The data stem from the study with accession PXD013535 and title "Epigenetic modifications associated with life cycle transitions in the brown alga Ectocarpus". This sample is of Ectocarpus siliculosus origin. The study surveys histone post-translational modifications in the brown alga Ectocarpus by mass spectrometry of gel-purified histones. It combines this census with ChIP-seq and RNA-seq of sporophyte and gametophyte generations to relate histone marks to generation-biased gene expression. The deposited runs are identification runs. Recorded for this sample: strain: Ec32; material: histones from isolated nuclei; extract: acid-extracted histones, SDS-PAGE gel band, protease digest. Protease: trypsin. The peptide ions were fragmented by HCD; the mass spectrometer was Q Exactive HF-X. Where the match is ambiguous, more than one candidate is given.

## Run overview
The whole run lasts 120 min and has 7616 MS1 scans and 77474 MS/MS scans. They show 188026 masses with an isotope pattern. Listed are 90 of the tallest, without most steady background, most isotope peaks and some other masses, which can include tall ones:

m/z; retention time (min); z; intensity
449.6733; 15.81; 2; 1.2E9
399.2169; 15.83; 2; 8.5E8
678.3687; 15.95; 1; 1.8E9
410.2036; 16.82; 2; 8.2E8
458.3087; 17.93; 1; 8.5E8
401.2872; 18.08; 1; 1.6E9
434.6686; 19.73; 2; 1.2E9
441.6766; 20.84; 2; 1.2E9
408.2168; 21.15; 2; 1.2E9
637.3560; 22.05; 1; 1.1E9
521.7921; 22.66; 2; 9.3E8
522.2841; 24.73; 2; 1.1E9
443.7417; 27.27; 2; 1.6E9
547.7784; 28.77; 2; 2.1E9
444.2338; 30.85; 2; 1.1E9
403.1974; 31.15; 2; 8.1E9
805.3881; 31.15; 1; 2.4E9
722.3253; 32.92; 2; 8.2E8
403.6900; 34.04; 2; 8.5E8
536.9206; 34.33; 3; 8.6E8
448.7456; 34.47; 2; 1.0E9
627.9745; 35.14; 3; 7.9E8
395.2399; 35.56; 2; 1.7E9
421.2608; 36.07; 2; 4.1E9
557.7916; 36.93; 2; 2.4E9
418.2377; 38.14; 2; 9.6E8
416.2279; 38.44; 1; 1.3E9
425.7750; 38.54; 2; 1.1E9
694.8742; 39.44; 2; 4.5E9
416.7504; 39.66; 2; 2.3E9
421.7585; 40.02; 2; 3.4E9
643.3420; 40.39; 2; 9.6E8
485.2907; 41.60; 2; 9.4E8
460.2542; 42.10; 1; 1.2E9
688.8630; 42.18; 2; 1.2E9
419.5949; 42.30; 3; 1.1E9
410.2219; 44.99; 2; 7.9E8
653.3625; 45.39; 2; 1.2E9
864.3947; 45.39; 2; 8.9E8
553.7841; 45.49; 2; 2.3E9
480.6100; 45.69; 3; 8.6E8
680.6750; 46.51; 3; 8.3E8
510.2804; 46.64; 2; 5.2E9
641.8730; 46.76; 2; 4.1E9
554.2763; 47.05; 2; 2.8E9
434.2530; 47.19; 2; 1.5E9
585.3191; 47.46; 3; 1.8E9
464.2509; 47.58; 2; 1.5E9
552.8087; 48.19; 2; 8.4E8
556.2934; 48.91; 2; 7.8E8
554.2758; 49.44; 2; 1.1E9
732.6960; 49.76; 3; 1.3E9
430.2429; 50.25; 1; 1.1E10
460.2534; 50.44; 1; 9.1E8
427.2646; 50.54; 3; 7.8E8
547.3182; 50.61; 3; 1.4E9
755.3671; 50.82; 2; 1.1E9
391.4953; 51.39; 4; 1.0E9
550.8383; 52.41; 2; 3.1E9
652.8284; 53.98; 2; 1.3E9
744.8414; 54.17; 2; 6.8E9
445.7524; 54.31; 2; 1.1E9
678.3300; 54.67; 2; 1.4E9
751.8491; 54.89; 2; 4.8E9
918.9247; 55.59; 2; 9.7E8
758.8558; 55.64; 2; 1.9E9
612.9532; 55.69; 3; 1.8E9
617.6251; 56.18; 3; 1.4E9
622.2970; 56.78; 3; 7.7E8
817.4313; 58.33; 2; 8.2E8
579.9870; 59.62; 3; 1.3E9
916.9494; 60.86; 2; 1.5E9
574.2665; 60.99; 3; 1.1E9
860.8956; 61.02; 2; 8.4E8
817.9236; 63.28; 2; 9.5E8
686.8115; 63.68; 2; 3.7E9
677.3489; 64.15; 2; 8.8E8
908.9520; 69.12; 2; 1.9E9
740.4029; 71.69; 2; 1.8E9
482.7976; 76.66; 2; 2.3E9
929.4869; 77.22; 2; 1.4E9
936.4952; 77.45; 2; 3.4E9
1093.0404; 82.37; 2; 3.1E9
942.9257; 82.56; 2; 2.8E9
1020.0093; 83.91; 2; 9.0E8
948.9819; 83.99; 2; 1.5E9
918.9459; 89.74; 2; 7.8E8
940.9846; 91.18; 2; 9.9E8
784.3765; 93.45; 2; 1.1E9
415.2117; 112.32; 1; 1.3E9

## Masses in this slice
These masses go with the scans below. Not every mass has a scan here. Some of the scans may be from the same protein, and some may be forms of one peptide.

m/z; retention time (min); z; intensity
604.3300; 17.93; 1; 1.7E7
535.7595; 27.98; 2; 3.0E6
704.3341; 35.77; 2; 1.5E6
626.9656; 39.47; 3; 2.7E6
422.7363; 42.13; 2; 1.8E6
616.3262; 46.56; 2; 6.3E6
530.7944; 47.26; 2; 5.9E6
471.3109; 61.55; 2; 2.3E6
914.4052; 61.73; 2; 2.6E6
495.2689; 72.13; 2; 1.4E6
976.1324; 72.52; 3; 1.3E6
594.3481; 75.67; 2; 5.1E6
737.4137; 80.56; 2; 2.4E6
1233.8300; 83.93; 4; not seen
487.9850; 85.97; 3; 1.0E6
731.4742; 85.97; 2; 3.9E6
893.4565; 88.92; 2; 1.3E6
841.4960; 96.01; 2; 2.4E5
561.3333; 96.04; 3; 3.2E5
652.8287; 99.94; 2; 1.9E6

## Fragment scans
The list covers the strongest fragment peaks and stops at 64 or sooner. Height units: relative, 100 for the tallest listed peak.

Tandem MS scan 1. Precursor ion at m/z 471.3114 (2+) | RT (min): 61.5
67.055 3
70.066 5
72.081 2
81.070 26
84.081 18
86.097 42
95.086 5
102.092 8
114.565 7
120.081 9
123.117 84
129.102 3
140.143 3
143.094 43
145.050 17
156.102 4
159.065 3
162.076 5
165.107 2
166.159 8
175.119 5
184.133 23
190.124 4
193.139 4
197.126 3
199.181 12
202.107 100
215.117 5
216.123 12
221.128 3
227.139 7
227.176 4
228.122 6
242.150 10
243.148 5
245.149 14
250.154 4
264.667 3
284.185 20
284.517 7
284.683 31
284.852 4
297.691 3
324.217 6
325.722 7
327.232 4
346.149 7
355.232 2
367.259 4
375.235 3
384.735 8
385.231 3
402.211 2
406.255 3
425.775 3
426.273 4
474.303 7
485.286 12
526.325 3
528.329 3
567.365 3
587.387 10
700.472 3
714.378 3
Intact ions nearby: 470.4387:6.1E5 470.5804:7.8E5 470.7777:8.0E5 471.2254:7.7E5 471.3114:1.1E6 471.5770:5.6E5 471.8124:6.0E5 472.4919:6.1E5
Possible identities:
1. AGLILVTVR, 75%
Source protein: proline--tRNA ligase (Esi_0005_0252, D8LNW5), if the peptide is right
Assignments:
67.055 3 ?
70.066 5 ?
72.081 2 immonium V
81.070 26 ?
84.081 18 ?
86.097 42 immonium L/I
95.086 5 ?
102.092 8 ?
114.565 7 ?
120.081 9 ?
123.117 84 ?
129.102 3 ?
140.143 3 ?
143.094 43 ?
145.050 17 ?
156.102 4 ?
159.065 3 ?
162.076 5 ?
165.107 2 ?
166.159 8 ?
175.119 5 y1
184.133 23 ?
190.124 4 ?
193.139 4 ?
197.126 3 ?
199.181 12 ?
202.107 100 ?
215.117 5 ?
216.123 12 ?
221.128 3 ?
227.139 7 ?
227.176 4 ?
228.122 6 ?
242.150 10 b3
243.148 5 ?
245.149 14 ?
250.154 4 ?
264.667 3 ?
284.185 20 ?
284.517 7 ?
284.683 31 ?
284.852 4 ?
297.691 3 ?
324.217 6 ?
325.722 7 ?
327.232 4 ?
346.149 7 ?
355.232 2 b4
367.259 4 ?
375.235 3 y3
384.735 8 ?
385.231 3 ?
402.211 2 ?
406.255 3 ?
425.775 3 ?
426.273 4 ?
474.303 7 y4
485.286 12 ?
526.325 3 ?
528.329 3 ?
567.365 3 ?
587.387 10 y5
700.472 3 y6
714.378 3 ?

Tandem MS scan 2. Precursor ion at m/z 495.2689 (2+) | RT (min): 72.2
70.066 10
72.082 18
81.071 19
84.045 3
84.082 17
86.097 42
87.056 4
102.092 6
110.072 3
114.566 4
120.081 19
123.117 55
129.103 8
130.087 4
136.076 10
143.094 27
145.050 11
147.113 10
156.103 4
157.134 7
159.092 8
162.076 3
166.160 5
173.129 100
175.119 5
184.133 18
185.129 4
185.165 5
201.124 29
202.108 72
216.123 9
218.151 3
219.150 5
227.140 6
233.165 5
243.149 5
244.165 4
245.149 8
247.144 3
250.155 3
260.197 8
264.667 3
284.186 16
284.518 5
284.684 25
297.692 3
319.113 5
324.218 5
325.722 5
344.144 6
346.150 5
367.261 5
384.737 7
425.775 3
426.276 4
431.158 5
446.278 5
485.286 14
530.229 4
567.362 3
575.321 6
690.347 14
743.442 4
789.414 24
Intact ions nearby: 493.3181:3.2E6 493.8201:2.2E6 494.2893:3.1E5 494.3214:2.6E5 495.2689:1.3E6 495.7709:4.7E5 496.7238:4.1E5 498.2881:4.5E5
Possible identities:
1. SLVDEWLK, 99%
Source protein: proline--tRNA ligase (Esi_0005_0252, D8LNW5)
Assignments:
70.066 10 ?
72.082 18 immonium V
81.071 19 ?
84.045 3 immonium E-H2O
84.082 17 immonium K-NH3
86.097 42 immonium L/I
87.056 4 ?
102.092 6 ?
110.072 3 ?
114.566 4 ?
120.081 19 ?
123.117 55 ?
129.103 8 y1-H2O
130.087 4 y1-NH3
136.076 10 ?
143.094 27 ?
145.050 11 ?
147.113 10 y1
156.103 4 ?
157.134 7 ?
159.092 8 immonium W
162.076 3 ?
166.160 5 ?
173.129 100 a2
175.119 5 ?
184.133 18 ?
185.129 4 ?
185.165 5 ?
201.124 29 b2
202.108 72 ?
216.123 9 ?
218.151 3 ?
219.150 5 ?
227.140 6 ?
233.165 5 ?
243.149 5 ?
244.165 4 ?
245.149 8 ?
247.144 3 ?
250.155 3 ?
260.197 8 y2
264.667 3 ?
284.186 16 ?
284.518 5 ?
284.684 25 ?
297.692 3 ?
319.113 5 ?
324.218 5 ?
325.722 5 ?
344.144 6 int. VDE
346.150 5 ?
367.261 5 ?
384.737 7 ?
425.775 3 ?
426.276 4 ?
431.158 5 int. DEW
446.278 5 y3
485.286 14 ?
530.229 4 int. VDEW
567.362 3 ?
575.321 6 y4
690.347 14 y5
743.442 4 ?
789.414 24 y6

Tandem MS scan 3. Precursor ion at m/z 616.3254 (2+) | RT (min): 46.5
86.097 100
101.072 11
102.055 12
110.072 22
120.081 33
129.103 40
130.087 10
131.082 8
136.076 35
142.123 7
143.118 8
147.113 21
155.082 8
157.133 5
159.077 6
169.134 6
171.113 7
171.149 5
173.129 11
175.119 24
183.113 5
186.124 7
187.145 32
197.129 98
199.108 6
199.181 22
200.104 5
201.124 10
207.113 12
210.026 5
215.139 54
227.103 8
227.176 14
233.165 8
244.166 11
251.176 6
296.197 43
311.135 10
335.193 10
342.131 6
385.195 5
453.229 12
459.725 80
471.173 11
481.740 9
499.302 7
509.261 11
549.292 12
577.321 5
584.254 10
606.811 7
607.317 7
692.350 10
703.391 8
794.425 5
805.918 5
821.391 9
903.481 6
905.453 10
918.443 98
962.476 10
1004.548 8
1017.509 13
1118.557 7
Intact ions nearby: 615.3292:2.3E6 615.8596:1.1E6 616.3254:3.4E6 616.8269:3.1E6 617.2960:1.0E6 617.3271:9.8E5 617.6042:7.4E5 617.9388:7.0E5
Possible identities:
1. ITVPEDEITSK, 99%
Source protein: proline--tRNA ligase (Esi_0005_0252, D8LNW5)
Assignments:
86.097 100 immonium L/I
101.072 11 ?
102.055 12 immonium E
110.072 22 ?
120.081 33 ?
129.103 40 y1-H2O
130.087 10 y1-NH3
131.082 8 ?
136.076 35 ?
142.123 7 ?
143.118 8 ?
147.113 21 y1
155.082 8 ?
157.133 5 ?
159.077 6 ?
169.134 6 ?
171.113 7 ?
171.149 5 ?
173.129 11 int. TV-CO
175.119 24 ?
183.113 5 int. TV-H2O
186.124 7 ?
187.145 32 a2
197.129 98 b2-H2O
199.108 6 int. PE-CO
199.181 22 ?
200.104 5 ?
201.124 10 int. TV
207.113 12 ?
210.026 5 ?
215.139 54 b2
227.103 8 int. PE
227.176 14 ?
233.165 8 ?
244.166 11 ?
251.176 6 ?
296.197 43 b3-H2O
311.135 10 ?
335.193 10 y3
342.131 6 int. PED
385.195 5 ?
453.229 12 ?
459.725 80 y8++
471.173 11 int. PEDE
481.740 9 ?
499.302 7 ?
509.261 11 y9++
549.292 12 ?
577.321 5 y5
584.254 10 int. PEDEI
606.811 7 ?
607.317 7 p-H2O++
692.350 10 y6
703.391 8 ?
794.425 5 ?
805.918 5 ?
821.391 9 y7
903.481 6 ?
905.453 10 ?
918.443 98 y8
962.476 10 ?
1004.548 8 ?
1017.509 13 y9
1118.557 7 y10

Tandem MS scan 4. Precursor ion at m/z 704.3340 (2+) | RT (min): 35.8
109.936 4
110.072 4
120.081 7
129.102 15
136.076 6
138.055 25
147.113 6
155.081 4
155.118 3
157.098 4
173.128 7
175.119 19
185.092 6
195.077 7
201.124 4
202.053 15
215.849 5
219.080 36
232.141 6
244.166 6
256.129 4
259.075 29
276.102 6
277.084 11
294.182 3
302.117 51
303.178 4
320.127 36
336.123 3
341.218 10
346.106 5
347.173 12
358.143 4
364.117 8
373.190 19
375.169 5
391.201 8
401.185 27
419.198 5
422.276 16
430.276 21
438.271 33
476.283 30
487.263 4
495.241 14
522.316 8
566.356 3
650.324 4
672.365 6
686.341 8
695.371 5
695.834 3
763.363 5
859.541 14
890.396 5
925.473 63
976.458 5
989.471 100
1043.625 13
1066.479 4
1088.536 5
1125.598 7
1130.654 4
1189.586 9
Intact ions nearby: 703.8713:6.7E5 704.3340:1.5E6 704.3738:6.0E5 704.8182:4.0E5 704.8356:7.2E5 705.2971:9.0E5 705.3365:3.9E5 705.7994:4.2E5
Possible identities:
1. AM[Oxidation]TVPEQEM[Oxidation]ALR, 90%
Source protein: proline--tRNA ligase (Esi_0005_0252, D8LNW5)
Assignments:
109.936 4 ?
110.072 4 ?
120.081 7 ?
129.102 15 ?
136.076 6 ?
138.055 25 ?
147.113 6 ?
155.081 4 b2-CH4SO
155.118 3 ?
157.098 4 ?
173.128 7 ?
175.119 19 y1
185.092 6 ?
195.077 7 ?
201.124 4 ?
202.053 15 ?
215.849 5 ?
219.080 36 b2
232.141 6 ?
244.166 6 ?
256.129 4 b3-CH4SO
259.075 29 ?
276.102 6 ?
277.084 11 ?
294.182 3 ?
302.117 51 b3-H2O
303.178 4 ?
320.127 36 b3
336.123 3 ?
341.218 10 ?
346.106 5 ?
347.173 12 ?
358.143 4 ?
364.117 8 ?
373.190 19 y6-H2O++
375.169 5 ?
391.201 8 a4
401.185 27 b4-H2O
419.198 5 b4
422.276 16 ?
430.276 21 ?
438.271 33 ?
476.283 30 ?
487.263 4 ?
495.241 14 y8++
522.316 8 ?
566.356 3 ?
650.324 4 ?
672.365 6 ?
686.341 8 ?
695.371 5 ?
695.834 3 ?
763.363 5 ?
859.541 14 ?
890.396 5 ?
925.473 63 y8-CH4SO
976.458 5 ?
989.471 100 y8
1043.625 13 ?
1066.479 4 ?
1088.536 5 y9
1125.598 7 ?
1130.654 4 ?
1189.586 9 y10

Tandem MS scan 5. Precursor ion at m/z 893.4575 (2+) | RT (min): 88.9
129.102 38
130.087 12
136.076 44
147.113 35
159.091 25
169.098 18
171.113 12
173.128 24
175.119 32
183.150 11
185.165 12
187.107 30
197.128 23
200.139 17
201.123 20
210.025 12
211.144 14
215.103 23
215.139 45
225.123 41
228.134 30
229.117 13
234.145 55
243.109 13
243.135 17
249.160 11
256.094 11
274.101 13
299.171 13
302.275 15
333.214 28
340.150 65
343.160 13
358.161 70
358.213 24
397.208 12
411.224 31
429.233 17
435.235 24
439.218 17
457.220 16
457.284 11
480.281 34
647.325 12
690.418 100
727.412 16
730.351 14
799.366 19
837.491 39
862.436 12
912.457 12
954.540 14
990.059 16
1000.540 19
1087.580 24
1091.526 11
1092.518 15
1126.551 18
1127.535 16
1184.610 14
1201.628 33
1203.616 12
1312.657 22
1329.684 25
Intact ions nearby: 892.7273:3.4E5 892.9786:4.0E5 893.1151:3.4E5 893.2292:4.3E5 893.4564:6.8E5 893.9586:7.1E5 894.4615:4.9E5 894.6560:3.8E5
Possible identities:
1. ELDVQNSYFPLFVSK, 99%
Source protein: proline--tRNA ligase (Esi_0005_0252, D8LNW5)
Assignments:
129.102 38 y1-H2O
130.087 12 y1-NH3
136.076 44 immonium Y
147.113 35 y1
159.091 25 ?
169.098 18 int. VS-H2O
171.113 12 ?
173.128 24 ?
175.119 32 ?
183.150 11 int. PL-CO
185.165 12 ?
187.107 30 int. VS
197.128 23 ?
200.139 17 int. VQ-CO
201.123 20 int. LD-CO
210.025 12 ?
211.144 14 int. PL
215.103 23 int. DV
215.139 45 a2
225.123 41 b2-H2O
228.134 30 int. VQ
229.117 13 int. LD
234.145 55 y2
243.109 13 int. QN
243.135 17 b2
249.160 11 ?
256.094 11 ?
274.101 13 ?
299.171 13 ?
302.275 15 ?
333.214 28 y3
340.150 65 b3-H2O
343.160 13 int. DVQ
358.161 70 b3
358.213 24 int. FPL
397.208 12 ?
411.224 31 ?
429.233 17 ?
435.235 24 ?
439.218 17 b4-H2O
457.220 16 ?
457.284 11 int. PLFV
480.281 34 y4
647.325 12 ?
690.418 100 y6
727.412 16 ?
730.351 14 ?
799.366 19 ?
837.491 39 y7
862.436 12 ?
912.457 12 ?
954.540 14 ?
990.059 16 ?
1000.540 19 ?
1087.580 24 y9
1091.526 11 ?
1092.518 15 ?
1126.551 18 ?
1127.535 16 ?
1184.610 14 y10-NH3
1201.628 33 y10
1203.616 12 ?
1312.657 22 y11-NH3
1329.684 25 y11

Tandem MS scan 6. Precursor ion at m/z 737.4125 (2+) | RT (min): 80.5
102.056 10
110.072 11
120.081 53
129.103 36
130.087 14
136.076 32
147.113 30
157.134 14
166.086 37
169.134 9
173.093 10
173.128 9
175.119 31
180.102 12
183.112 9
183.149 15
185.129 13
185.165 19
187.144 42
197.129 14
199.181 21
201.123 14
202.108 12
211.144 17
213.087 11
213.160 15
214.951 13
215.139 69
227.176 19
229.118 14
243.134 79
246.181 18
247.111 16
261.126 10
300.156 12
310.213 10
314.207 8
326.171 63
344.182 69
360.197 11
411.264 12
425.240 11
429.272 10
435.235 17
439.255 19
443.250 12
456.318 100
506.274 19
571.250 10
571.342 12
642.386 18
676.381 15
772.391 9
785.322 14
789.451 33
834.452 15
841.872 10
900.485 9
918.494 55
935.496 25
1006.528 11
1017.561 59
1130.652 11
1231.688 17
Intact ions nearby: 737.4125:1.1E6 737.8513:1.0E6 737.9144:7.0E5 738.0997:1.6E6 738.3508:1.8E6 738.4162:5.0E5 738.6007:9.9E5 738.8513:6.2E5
Possible identities:
1. LETIVEFADPIVK, 99%
Source protein: proline--tRNA ligase (Esi_0005_0252, D8LNW5)
Assignments:
102.056 10 immonium E
110.072 11 ?
120.081 53 immonium F
129.103 36 y1-H2O
130.087 14 y1-NH3
136.076 32 ?
147.113 30 y1
157.134 14 ?
166.086 37 ?
169.134 9 ?
173.093 10 ?
173.128 9 ?
175.119 31 ?
180.102 12 ?
183.112 9 ?
183.149 15 int. PI-CO
185.129 13 ?
185.165 19 int. IV-CO
187.144 42 ?
197.129 14 ?
199.181 21 ?
201.123 14 int. VE-CO
202.108 12 ?
211.144 17 int. PI
213.087 11 int. DP
213.160 15 int. IV
214.951 13 ?
215.139 69 a2
227.176 19 ?
229.118 14 int. VE
243.134 79 b2
246.181 18 y2
247.111 16 ?
261.126 10 ?
300.156 12 ?
310.213 10 int. PIV
314.207 8 int. TIV
326.171 63 b3-H2O
344.182 69 b3
360.197 11 ?
411.264 12 ?
425.240 11 int. DPIV
429.272 10 ?
435.235 17 ?
439.255 19 b4-H2O
443.250 12 int. ETIV
456.318 100 y4
506.274 19 ?
571.250 10 ?
571.342 12 y5
642.386 18 y6
676.381 15 ?
772.391 9 ?
785.322 14 ?
789.451 33 y7
834.452 15 ?
841.872 10 ?
900.485 9 y8-H2O
918.494 55 y8
935.496 25 ?
1006.528 11 ?
1017.561 59 y9
1130.652 11 y10
1231.688 17 y11

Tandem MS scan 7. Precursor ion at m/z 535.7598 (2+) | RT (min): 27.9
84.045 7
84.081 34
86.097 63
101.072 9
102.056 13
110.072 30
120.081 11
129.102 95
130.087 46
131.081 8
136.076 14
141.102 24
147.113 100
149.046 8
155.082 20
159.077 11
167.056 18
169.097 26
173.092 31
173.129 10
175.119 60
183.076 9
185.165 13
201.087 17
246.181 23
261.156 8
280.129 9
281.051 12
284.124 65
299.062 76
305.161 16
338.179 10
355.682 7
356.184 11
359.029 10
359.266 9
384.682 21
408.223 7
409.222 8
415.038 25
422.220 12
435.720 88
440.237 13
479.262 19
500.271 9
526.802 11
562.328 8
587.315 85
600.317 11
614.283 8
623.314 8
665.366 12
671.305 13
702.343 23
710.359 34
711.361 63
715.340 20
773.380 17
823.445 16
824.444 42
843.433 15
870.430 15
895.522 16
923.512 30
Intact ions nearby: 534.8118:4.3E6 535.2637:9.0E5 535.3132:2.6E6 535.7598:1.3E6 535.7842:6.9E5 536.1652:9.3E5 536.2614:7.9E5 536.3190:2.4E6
Possible identities:
1. EAPADPESVR, 99%
Source protein: proline--tRNA ligase (Esi_0005_0252, D8LNW5)
Assignments:
84.045 7 immonium E-H2O
84.081 34 ?
86.097 63 ?
101.072 9 ?
102.056 13 a1
110.072 30 ?
120.081 11 ?
129.102 95 ?
130.087 46 ?
131.081 8 ?
136.076 14 ?
141.102 24 ?
147.113 100 ?
149.046 8 ?
155.082 20 ?
159.077 11 ?
167.056 18 ?
169.097 26 ?
173.092 31 a2
173.129 10 ?
175.119 60 y1
183.076 9 b2-H2O
185.165 13 ?
201.087 17 b2
246.181 23 ?
261.156 8 ?
280.129 9 b3-H2O
281.051 12 ?
284.124 65 int. PAD
299.062 76 ?
305.161 16 ?
338.179 10 ?
355.682 7 ?
356.184 11 ?
359.029 10 ?
359.266 9 ?
384.682 21 ?
408.223 7 ?
409.222 8 ?
415.038 25 ?
422.220 12 ?
435.720 88 y8++
440.237 13 ?
479.262 19 ?
500.271 9 ?
526.802 11 ?
562.328 8 ?
587.315 85 y5
600.317 11 ?
614.283 8 ?
623.314 8 ?
665.366 12 ?
671.305 13 ?
702.343 23 y6
710.359 34 ?
711.361 63 ?
715.340 20 ?
773.380 17 y7
823.445 16 ?
824.444 42 ?
843.433 15 ?
870.430 15 y8
895.522 16 ?
923.512 30 ?

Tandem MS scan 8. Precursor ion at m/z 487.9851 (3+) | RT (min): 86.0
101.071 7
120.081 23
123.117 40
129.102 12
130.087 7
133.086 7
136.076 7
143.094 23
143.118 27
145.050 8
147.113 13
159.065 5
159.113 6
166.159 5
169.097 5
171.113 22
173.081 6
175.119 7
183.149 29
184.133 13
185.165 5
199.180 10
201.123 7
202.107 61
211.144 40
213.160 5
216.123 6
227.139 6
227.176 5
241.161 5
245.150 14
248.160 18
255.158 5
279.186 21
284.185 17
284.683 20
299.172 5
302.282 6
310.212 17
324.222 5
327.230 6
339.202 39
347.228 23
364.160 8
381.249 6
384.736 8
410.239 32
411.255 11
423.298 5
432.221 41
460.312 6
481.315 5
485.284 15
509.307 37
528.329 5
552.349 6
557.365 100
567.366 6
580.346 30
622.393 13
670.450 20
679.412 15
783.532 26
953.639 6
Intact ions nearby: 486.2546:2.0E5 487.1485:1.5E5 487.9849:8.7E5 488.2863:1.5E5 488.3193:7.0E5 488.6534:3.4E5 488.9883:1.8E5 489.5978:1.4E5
Possible identities:
1. VAPLQAVIIPIVTK, 99%
Source protein: proline--tRNA ligase (Esi_0005_0252, D8LNW5)
Assignments:
101.071 7 immonium Q
120.081 23 ?
123.117 40 ?
129.102 12 y1-H2O
130.087 7 y1-NH3
133.086 7 ?
136.076 7 ?
143.094 23 ?
143.118 27 a2
145.050 8 ?
147.113 13 y1
159.065 5 ?
159.113 6 ?
166.159 5 ?
169.097 5 ?
171.113 22 b2
173.081 6 ?
175.119 7 ?
183.149 29 ?
184.133 13 ?
185.165 5 ?
199.180 10 ?
201.123 7 ?
202.107 61 ?
211.144 40 ?
213.160 5 ?
216.123 6 ?
227.139 6 ?
227.176 5 ?
241.161 5 ?
245.150 14 ?
248.160 18 y2
255.158 5 ?
279.186 21 y5++
284.185 17 ?
284.683 20 ?
299.172 5 int. QAV
302.282 6 ?
310.212 17 int. PIV
324.222 5 ?
327.230 6 ?
339.202 39 int. PLQ
347.228 23 y3
364.160 8 ?
381.249 6 b4
384.736 8 ?
410.239 32 int. APLQ
411.255 11 ?
423.298 5 int. VIIP
432.221 41 ?
460.312 6 y4
481.315 5 a5
485.284 15 ?
509.307 37 b5
528.329 5 ?
552.349 6 a6
557.365 100 y5
567.366 6 ?
580.346 30 b6
622.393 13 int. PLQAVI
670.450 20 y6
679.412 15 b7
783.532 26 y7
953.639 6 y9

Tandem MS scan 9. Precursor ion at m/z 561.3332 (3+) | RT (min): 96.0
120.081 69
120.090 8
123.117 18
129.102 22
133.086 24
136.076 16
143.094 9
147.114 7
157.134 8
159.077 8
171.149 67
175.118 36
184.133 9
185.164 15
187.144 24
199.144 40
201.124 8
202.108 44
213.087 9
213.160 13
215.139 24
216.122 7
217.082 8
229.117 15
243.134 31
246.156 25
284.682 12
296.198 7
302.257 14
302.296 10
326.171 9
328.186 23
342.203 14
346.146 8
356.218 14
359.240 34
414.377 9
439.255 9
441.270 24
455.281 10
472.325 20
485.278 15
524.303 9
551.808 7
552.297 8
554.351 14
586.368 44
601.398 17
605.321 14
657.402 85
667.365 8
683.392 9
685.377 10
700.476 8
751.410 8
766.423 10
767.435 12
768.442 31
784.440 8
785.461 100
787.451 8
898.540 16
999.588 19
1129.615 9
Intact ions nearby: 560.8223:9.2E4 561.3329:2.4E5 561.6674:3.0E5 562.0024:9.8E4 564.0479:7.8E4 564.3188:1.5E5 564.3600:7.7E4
Possible identities:
1. VVELLETIQANLLAR, 99%
Source protein: proline--tRNA ligase (Esi_0005_0252, D8LNW5)
Assignments:
120.081 69 ?
120.090 8 ?
123.117 18 ?
129.102 22 ?
133.086 24 ?
136.076 16 ?
143.094 9 ?
147.114 7 ?
157.134 8 ?
159.077 8 ?
171.149 67 a2
175.118 36 y1
184.133 9 ?
185.164 15 ?
187.144 24 int. TI-CO
199.144 40 b2
201.124 8 int. VE-CO
202.108 44 ?
213.087 9 ?
213.160 13 ?
215.139 24 int. TI
216.122 7 ?
217.082 8 ?
229.117 15 int. VE
243.134 31 int. EL
246.156 25 y2
284.682 12 ?
296.198 7 ?
302.257 14 ?
302.296 10 ?
326.171 9 ?
328.186 23 b3
342.203 14 int. VEL
346.146 8 ?
356.218 14 int. ELL
359.240 34 y3
414.377 9 ?
439.255 9 ?
441.270 24 b4
455.281 10 ?
472.325 20 y4
485.278 15 ?
524.303 9 ?
551.808 7 ?
552.297 8 ?
554.351 14 b5
586.368 44 y5
601.398 17 ?
605.321 14 ?
657.402 85 y6
667.365 8 ?
683.392 9 b6
685.377 10 ?
700.476 8 ?
751.410 8 ?
766.423 10 b7-H2O
767.435 12 ?
768.442 31 y7-NH3
784.440 8 b7
785.461 100 y7
787.451 8 ?
898.540 16 y8
999.588 19 y9
1129.615 9 ?

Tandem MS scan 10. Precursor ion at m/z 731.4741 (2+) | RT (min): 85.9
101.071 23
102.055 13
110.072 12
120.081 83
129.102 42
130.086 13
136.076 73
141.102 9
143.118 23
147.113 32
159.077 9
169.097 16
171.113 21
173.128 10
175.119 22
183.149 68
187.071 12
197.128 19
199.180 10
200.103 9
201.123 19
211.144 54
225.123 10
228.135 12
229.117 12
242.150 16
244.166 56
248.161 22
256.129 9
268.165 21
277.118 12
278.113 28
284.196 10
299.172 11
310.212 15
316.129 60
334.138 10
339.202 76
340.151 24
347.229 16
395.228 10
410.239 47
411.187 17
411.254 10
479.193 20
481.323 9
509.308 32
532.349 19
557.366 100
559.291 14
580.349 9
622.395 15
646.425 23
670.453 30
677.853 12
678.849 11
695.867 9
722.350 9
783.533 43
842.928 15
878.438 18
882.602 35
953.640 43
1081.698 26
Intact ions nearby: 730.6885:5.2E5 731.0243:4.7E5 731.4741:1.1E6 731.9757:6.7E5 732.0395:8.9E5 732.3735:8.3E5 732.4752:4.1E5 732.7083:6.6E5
The same neutral mass as scan 8, at another charge and at about the same time. Recurring here: that scan's b6, y1, y2, y3, y5, y6, y7 and y9.
Possible identities:
1. VAPLQAVIIPIVTK, 99%
Source protein: proline--tRNA ligase (Esi_0005_0252, D8LNW5)
Assignments:
101.071 23 immonium Q
102.055 13 ?
110.072 12 ?
120.081 83 ?
129.102 42 y1-H2O
130.086 13 y1-NH3
136.076 73 ?
141.102 9 ?
143.118 23 a2
147.113 32 y1
159.077 9 ?
169.097 16 ?
171.113 21 b2
173.128 10 ?
175.119 22 ?
183.149 68 ?
187.071 12 ?
197.128 19 ?
199.180 10 ?
200.103 9 ?
201.123 19 ?
211.144 54 ?
225.123 10 ?
228.135 12 ?
229.117 12 ?
242.150 16 ?
244.166 56 ?
248.161 22 y2
256.129 9 ?
268.165 21 b3
277.118 12 ?
278.113 28 ?
284.196 10 int. AVI
299.172 11 int. QAV
310.212 15 int. PIV
316.129 60 ?
334.138 10 ?
339.202 76 int. PLQ
340.151 24 ?
347.229 16 y3
395.228 10 ?
410.239 47 int. APLQ
411.187 17 ?
411.254 10 ?
479.193 20 ?
481.323 9 ?
509.308 32 b5
532.349 19 y10-H2O++
557.366 100 y5
559.291 14 ?
580.349 9 b6
622.395 15 int. PLQAVI
646.425 23 y12++
670.453 30 y6
677.853 12 ?
678.849 11 ?
695.867 9 ?
722.350 9 ?
783.533 43 y7
842.928 15 ?
878.438 18 ?
882.602 35 y8
953.640 43 y9
1081.698 26 y10

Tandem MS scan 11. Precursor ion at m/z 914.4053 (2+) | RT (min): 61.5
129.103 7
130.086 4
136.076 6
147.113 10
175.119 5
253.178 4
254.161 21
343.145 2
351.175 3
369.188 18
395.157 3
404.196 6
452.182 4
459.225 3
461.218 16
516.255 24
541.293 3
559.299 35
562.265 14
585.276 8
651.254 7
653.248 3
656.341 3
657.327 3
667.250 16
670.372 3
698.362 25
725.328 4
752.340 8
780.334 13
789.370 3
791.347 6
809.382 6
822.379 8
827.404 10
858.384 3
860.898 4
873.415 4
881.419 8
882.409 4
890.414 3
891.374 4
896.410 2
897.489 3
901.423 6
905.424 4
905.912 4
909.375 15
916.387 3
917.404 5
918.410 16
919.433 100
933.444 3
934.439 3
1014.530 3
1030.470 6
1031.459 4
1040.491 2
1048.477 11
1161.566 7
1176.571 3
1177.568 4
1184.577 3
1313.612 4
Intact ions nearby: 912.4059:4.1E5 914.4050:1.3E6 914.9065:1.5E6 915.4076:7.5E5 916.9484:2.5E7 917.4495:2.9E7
Possible identities: no reliable match

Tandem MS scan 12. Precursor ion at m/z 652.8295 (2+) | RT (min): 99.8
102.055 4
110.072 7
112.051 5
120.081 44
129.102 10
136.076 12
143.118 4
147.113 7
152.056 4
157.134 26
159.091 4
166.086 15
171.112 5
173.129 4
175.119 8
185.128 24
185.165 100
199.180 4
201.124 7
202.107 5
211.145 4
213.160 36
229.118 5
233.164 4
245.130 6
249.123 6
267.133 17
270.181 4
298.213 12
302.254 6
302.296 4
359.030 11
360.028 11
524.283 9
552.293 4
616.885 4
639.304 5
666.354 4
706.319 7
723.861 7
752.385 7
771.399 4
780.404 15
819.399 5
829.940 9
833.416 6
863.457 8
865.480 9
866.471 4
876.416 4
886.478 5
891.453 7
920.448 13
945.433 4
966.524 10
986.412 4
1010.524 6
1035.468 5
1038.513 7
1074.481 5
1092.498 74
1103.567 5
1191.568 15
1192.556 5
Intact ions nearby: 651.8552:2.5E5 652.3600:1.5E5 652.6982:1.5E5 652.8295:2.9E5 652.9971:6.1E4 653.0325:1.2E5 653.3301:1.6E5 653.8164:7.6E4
Possible identities: unassigned

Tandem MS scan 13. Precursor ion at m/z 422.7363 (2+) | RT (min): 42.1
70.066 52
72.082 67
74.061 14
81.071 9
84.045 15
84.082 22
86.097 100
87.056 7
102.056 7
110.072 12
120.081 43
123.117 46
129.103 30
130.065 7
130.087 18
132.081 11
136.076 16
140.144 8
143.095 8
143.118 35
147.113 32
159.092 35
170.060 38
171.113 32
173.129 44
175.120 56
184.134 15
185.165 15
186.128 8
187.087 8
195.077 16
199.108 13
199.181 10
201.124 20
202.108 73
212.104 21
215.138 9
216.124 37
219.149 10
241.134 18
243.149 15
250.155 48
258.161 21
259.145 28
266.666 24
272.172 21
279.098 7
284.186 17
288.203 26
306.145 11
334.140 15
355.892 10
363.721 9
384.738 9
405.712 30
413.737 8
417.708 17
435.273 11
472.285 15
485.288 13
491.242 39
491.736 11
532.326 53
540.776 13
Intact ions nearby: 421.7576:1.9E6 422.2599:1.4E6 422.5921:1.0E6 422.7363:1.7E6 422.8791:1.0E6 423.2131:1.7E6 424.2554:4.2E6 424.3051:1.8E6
Possible identities:
1. NPTPFLR, 80%
Source protein: proline--tRNA ligase (Esi_0005_0252, D8LNW5), if the peptide is right
Assignments:
70.066 52 immonium P
72.082 67 ?
74.061 14 immonium T
81.071 9 ?
84.045 15 ?
84.082 22 ?
86.097 100 immonium L/I
87.056 7 a1
102.056 7 ?
110.072 12 ?
120.081 43 immonium F
123.117 46 ?
129.103 30 ?
130.065 7 ?
130.087 18 ?
132.081 11 ?
136.076 16 ?
140.144 8 ?
143.095 8 ?
143.118 35 ?
147.113 32 ?
159.092 35 ?
170.060 38 ?
171.113 32 ?
173.129 44 ?
175.120 56 y1
184.134 15 ?
185.165 15 ?
186.128 8 ?
187.087 8 ?
195.077 16 b2-NH3
199.108 13 ?
199.181 10 ?
201.124 20 ?
202.108 73 ?
212.104 21 b2
215.138 9 ?
216.124 37 ?
219.149 10 ?
241.134 18 ?
243.149 15 ?
250.155 48 ?
258.161 21 ?
259.145 28 ?
266.666 24 y4++
272.172 21 ?
279.098 7 ?
284.186 17 ?
288.203 26 y2
306.145 11 ?
334.140 15 ?
355.892 10 ?
363.721 9 ?
384.738 9 ?
405.712 30 ?
413.737 8 p-H2O++
417.708 17 ?
435.273 11 y3
472.285 15 ?
485.288 13 ?
491.242 39 ?
491.736 11 ?
532.326 53 y4
540.776 13 ?

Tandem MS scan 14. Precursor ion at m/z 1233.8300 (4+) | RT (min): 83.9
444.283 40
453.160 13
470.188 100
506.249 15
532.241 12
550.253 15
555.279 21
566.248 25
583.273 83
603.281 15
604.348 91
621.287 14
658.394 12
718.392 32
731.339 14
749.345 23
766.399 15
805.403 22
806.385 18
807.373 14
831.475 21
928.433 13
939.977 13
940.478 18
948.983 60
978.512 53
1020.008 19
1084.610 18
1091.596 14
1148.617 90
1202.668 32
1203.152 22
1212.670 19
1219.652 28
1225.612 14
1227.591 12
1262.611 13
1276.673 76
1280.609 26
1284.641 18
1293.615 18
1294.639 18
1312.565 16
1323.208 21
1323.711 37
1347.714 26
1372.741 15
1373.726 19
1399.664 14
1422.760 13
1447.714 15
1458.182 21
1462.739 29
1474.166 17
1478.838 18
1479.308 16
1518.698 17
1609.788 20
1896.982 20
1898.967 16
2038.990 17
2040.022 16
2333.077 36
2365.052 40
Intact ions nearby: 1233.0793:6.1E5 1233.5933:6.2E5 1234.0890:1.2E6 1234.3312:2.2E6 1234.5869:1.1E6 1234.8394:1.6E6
Possible identities: none found

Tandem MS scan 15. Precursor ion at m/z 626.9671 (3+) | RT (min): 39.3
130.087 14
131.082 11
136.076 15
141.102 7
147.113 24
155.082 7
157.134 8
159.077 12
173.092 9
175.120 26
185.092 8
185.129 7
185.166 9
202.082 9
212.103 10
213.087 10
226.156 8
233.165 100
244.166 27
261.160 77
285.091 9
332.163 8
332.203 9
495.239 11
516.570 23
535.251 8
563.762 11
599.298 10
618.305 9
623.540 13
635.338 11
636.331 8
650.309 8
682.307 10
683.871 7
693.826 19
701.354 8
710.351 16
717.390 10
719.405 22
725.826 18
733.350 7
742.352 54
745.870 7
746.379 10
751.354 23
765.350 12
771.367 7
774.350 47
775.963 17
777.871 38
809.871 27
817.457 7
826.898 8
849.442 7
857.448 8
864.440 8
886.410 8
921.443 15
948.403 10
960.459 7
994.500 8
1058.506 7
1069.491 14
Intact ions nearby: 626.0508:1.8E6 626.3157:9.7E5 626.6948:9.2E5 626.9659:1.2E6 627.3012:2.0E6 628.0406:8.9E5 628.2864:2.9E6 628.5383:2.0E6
Possible identities:
1. FLAPSSAM[Oxidation]HGVEM[Oxidation]SGVAR, 99%
Source protein: Uncharacterized protein (Esi_0120_0076, D7FII9)
Assignments:
130.087 14 ?
131.082 11 ?
136.076 15 ?
141.102 7 ?
147.113 24 ?
155.082 7 ?
157.134 8 ?
159.077 12 ?
173.092 9 ?
175.120 26 y1
185.092 8 ?
185.129 7 ?
185.166 9 ?
202.082 9 ?
212.103 10 ?
213.087 10 ?
226.156 8 ?
233.165 100 a2
244.166 27 ?
261.160 77 b2
285.091 9 ?
332.163 8 ?
332.203 9 b3
495.239 11 ?
516.570 23 y15+++
535.251 8 ?
563.762 11 ?
599.298 10 ?
618.305 9 y6-H2O
623.540 13 ?
635.338 11 ?
636.331 8 ?
650.309 8 y13-CH4SO++
682.307 10 y13++
683.871 7 ?
693.826 19 y14-CH4SO++
701.354 8 y7-CH4SO
710.351 16 ?
717.390 10 ?
719.405 22 ?
725.826 18 y14++
733.350 7 ?
742.352 54 y15-CH4SO++
745.870 7 ?
746.379 10 ?
751.354 23 ?
765.350 12 y7
771.367 7 ?
774.350 47 y15++
775.963 17 ?
777.871 38 y16-CH4SO++
809.871 27 y16++
817.457 7 ?
826.898 8 ?
849.442 7 ?
857.448 8 y9-CH4SO
864.440 8 y8
886.410 8 ?
921.443 15 y9
948.403 10 ?
960.459 7 ?
994.500 8 ?
1058.506 7 y10
1069.491 14 ?

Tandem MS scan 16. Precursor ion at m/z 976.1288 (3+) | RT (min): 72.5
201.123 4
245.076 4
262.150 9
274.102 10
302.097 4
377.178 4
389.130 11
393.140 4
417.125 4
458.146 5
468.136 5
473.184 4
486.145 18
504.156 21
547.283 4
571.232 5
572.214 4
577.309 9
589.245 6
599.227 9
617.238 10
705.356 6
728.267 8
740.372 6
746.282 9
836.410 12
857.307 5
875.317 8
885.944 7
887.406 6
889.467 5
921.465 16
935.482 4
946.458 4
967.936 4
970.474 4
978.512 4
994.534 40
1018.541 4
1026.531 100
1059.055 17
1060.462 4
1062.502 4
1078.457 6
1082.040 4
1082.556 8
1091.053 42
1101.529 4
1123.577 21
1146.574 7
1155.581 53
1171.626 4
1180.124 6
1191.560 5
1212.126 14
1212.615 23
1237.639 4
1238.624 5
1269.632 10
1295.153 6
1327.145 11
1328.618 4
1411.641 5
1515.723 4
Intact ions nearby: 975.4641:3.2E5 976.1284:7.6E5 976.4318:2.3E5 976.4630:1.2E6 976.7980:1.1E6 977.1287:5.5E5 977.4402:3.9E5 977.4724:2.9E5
Possible identities:
1. SGEDDLEEPIAVRPTSETIM[Oxidation]YPAFSR, 99%
Source protein: proline--tRNA ligase (Esi_0005_0252, D8LNW5)
Assignments:
201.123 4 ?
245.076 4 int. ED
262.150 9 y2
274.102 10 b3
302.097 4 int. GED
377.178 4 ?
389.130 11 b4
393.140 4 ?
417.125 4 int. GEDD
458.146 5 ?
468.136 5 ?
473.184 4 int. EDDL
486.145 18 b5-H2O
504.156 21 b5
547.283 4 ?
571.232 5 ?
572.214 4 ?
577.309 9 y5
589.245 6 a6
599.227 9 b6-H2O
617.238 10 b6
705.356 6 ?
728.267 8 b7-H2O
740.372 6 y6
746.282 9 b7
836.410 12 y14++
857.307 5 b8-H2O
875.317 8 b8
885.944 7 y15++
887.406 6 y7
889.467 5 y16-CH4SO++
921.465 16 y16++
935.482 4 ?
946.458 4 ?
967.936 4 ?
970.474 4 ?
978.512 4 ?
994.534 40 y18-CH4SO++
1018.541 4 ?
1026.531 100 y18++
1059.055 17 y19-CH4SO++
1060.462 4 ?
1062.502 4 ?
1078.457 6 ?
1082.040 4 y19-H2O++
1082.556 8 ?
1091.053 42 y19++
1101.529 4 y9
1123.577 21 y20-CH4SO++
1146.574 7 y20-H2O++
1155.581 53 y20++
1171.626 4 ?
1180.124 6 y21-CH4SO++
1191.560 5 ?
1212.126 14 y21++
1212.615 23 ?
1237.639 4 ?
1238.624 5 ?
1269.632 10 y22++
1295.153 6 ?
1327.145 11 y23++
1328.618 4 ?
1411.641 5 ?
1515.723 4 y13
Probable co-eluting peptide: EGAVDTVIETNYC[Carbamidomethyl]TGQLDEESAGIDSR, 3+, precursor 977.11. Ions: y3 377.178, y5 547.283, y7 705.356, y10 1078.457

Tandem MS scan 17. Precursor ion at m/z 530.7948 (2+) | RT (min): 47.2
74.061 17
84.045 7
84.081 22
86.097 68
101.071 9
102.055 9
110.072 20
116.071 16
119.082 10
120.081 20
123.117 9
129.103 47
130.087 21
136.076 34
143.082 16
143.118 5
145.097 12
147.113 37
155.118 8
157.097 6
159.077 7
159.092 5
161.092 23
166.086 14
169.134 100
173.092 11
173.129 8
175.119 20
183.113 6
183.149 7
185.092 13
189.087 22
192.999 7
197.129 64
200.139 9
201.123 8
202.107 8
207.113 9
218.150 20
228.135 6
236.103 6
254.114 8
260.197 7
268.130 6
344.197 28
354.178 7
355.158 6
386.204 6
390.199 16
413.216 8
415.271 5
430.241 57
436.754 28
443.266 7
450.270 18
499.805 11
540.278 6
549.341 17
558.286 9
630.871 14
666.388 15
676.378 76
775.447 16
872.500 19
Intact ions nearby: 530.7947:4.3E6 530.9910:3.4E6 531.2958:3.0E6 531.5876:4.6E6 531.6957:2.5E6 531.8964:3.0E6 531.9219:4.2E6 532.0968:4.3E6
Possible identities:
1. STPVFVPGTR, 99%
Source protein: Uncharacterized protein (Esi_0113_0076, D8LD60)
Assignments:
74.061 17 immonium T
84.045 7 ?
84.081 22 ?
86.097 68 ?
101.071 9 ?
102.055 9 ?
110.072 20 ?
116.071 16 ?
119.082 10 ?
120.081 20 immonium F
123.117 9 ?
129.103 47 ?
130.087 21 ?
136.076 34 ?
143.082 16 ?
143.118 5 ?
145.097 12 ?
147.113 37 ?
155.118 8 ?
157.097 6 ?
159.077 7 ?
159.092 5 ?
161.092 23 a2
166.086 14 ?
169.134 100 ?
173.092 11 ?
173.129 8 ?
175.119 20 y1
183.113 6 ?
183.149 7 ?
185.092 13 ?
189.087 22 b2
192.999 7 ?
197.129 64 ?
200.139 9 ?
201.123 8 ?
202.107 8 ?
207.113 9 ?
218.150 20 ?
228.135 6 ?
236.103 6 ?
254.114 8 ?
260.197 7 ?
268.130 6 b3-H2O
344.197 28 int. PVF
354.178 7 ?
355.158 6 ?
386.204 6 ?
390.199 16 ?
413.216 8 y4-NH3
415.271 5 ?
430.241 57 y4
436.754 28 y8++
443.266 7 int. PVFV
450.270 18 ?
499.805 11 ?
540.278 6 ?
549.341 17 ?
558.286 9 ?
630.871 14 ?
666.388 15 ?
676.378 76 y6
775.447 16 y7
872.500 19 y8

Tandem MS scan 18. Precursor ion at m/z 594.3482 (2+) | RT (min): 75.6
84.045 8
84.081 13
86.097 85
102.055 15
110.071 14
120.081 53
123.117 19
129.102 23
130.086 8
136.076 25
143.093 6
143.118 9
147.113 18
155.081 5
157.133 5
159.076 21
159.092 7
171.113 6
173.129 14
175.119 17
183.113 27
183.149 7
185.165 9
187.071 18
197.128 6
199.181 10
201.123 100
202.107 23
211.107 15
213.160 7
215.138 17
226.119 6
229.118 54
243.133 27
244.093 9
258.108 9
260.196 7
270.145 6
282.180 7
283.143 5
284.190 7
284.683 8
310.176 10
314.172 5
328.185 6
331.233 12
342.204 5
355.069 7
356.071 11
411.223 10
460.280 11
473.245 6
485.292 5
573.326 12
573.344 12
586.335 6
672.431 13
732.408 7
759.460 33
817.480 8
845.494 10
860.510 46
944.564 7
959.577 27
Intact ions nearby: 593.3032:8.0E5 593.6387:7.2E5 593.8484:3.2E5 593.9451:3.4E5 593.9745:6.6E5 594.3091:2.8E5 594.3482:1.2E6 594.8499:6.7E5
Possible identities:
1. EVVTSVLEALK, 99%
Source protein: Uncharacterized protein (Esi_0120_0076, D7FII9)
Assignments:
84.045 8 immonium E-H2O
84.081 13 immonium K-NH3
86.097 85 immonium L/I
102.055 15 a1
110.071 14 ?
120.081 53 ?
123.117 19 ?
129.102 23 y1-H2O
130.086 8 y1-NH3
136.076 25 ?
143.093 6 ?
143.118 9 ?
147.113 18 y1
155.081 5 ?
157.133 5 ?
159.076 21 ?
159.092 7 ?
171.113 6 ?
173.129 14 ?
175.119 17 ?
183.113 27 ?
183.149 7 ?
185.165 9 int. VL-CO
187.071 18 ?
197.128 6 ?
199.181 10 ?
201.123 100 a2
202.107 23 ?
211.107 15 b2-H2O
213.160 7 int. VL
215.138 17 int. LE-CO
226.119 6 ?
229.118 54 b2
243.133 27 int. LE
244.093 9 ?
258.108 9 ?
260.196 7 y2
270.145 6 ?
282.180 7 ?
283.143 5 ?
284.190 7 ?
284.683 8 ?
310.176 10 b3-H2O
314.172 5 int. LEA
328.185 6 b3
331.233 12 y3
342.204 5 int. VLE
355.069 7 ?
356.071 11 ?
411.223 10 b4-H2O
460.280 11 y4
473.245 6 ?
485.292 5 ?
573.326 12 ?
573.344 12 ?
586.335 6 ?
672.431 13 y6
732.408 7 ?
759.460 33 y7
817.480 8 ?
845.494 10 ?
860.510 46 y8
944.564 7 ?
959.577 27 y9

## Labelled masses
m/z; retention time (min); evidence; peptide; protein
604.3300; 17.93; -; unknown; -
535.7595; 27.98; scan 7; EAPADPESVR; proline--tRNA ligase (D8LNW5)
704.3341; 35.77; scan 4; AM[Oxidation]TVPEQEM[Oxidation]ALR; proline--tRNA ligase (D8LNW5)
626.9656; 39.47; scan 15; FLAPSSAM[Oxidation]HGVEM[Oxidation]SGVAR; Uncharacterized protein (D7FII9)
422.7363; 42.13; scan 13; NPTPFLR (uncertain); proline--tRNA ligase (D8LNW5), if the peptide is right
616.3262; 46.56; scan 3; ITVPEDEITSK; proline--tRNA ligase (D8LNW5)
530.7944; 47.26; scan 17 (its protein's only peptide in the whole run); STPVFVPGTR; Uncharacterized protein (D8LD60) (rests on one peptide)
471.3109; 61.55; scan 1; AGLILVTVR (uncertain); proline--tRNA ligase (D8LNW5), if the peptide is right
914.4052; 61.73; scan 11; unknown; -
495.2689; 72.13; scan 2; SLVDEWLK; proline--tRNA ligase (D8LNW5)
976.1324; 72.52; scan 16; SGEDDLEEPIAVRPTSETIM[Oxidation]YPAFSR; proline--tRNA ligase (D8LNW5)
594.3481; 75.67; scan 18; EVVTSVLEALK; Uncharacterized protein (D7FII9)
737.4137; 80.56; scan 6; LETIVEFADPIVK; proline--tRNA ligase (D8LNW5)
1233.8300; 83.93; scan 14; unknown; -
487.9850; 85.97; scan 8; VAPLQAVIIPIVTK; proline--tRNA ligase (D8LNW5)
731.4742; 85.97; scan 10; VAPLQAVIIPIVTK; proline--tRNA ligase (D8LNW5)
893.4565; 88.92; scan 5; ELDVQNSYFPLFVSK; proline--tRNA ligase (D8LNW5)
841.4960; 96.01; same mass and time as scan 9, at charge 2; VVELLETIQANLLAR; proline--tRNA ligase (D8LNW5)
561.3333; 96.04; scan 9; VVELLETIQANLLAR; proline--tRNA ligase (D8LNW5)
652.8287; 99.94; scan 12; unknown; -

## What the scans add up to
- Scans 2, 3, 4, 5, 6, 7, 8, 9, 10 and 16: 9 peptides of proline--tRNA ligase (Esi_0005_0252, D8LNW5). These scans cover residues 77-84, 212-223, 355-364, 465-479, 502-527, 692-705, 709-721 and 779-804 of its 906 residues. Scans 1 and 13 may belong here too.
- Scans 15 and 18: 2 peptides of Uncharacterized protein (Esi_0120_0076, D7FII9). These scans cover residues 195-205 and 222-239 of its 313 residues.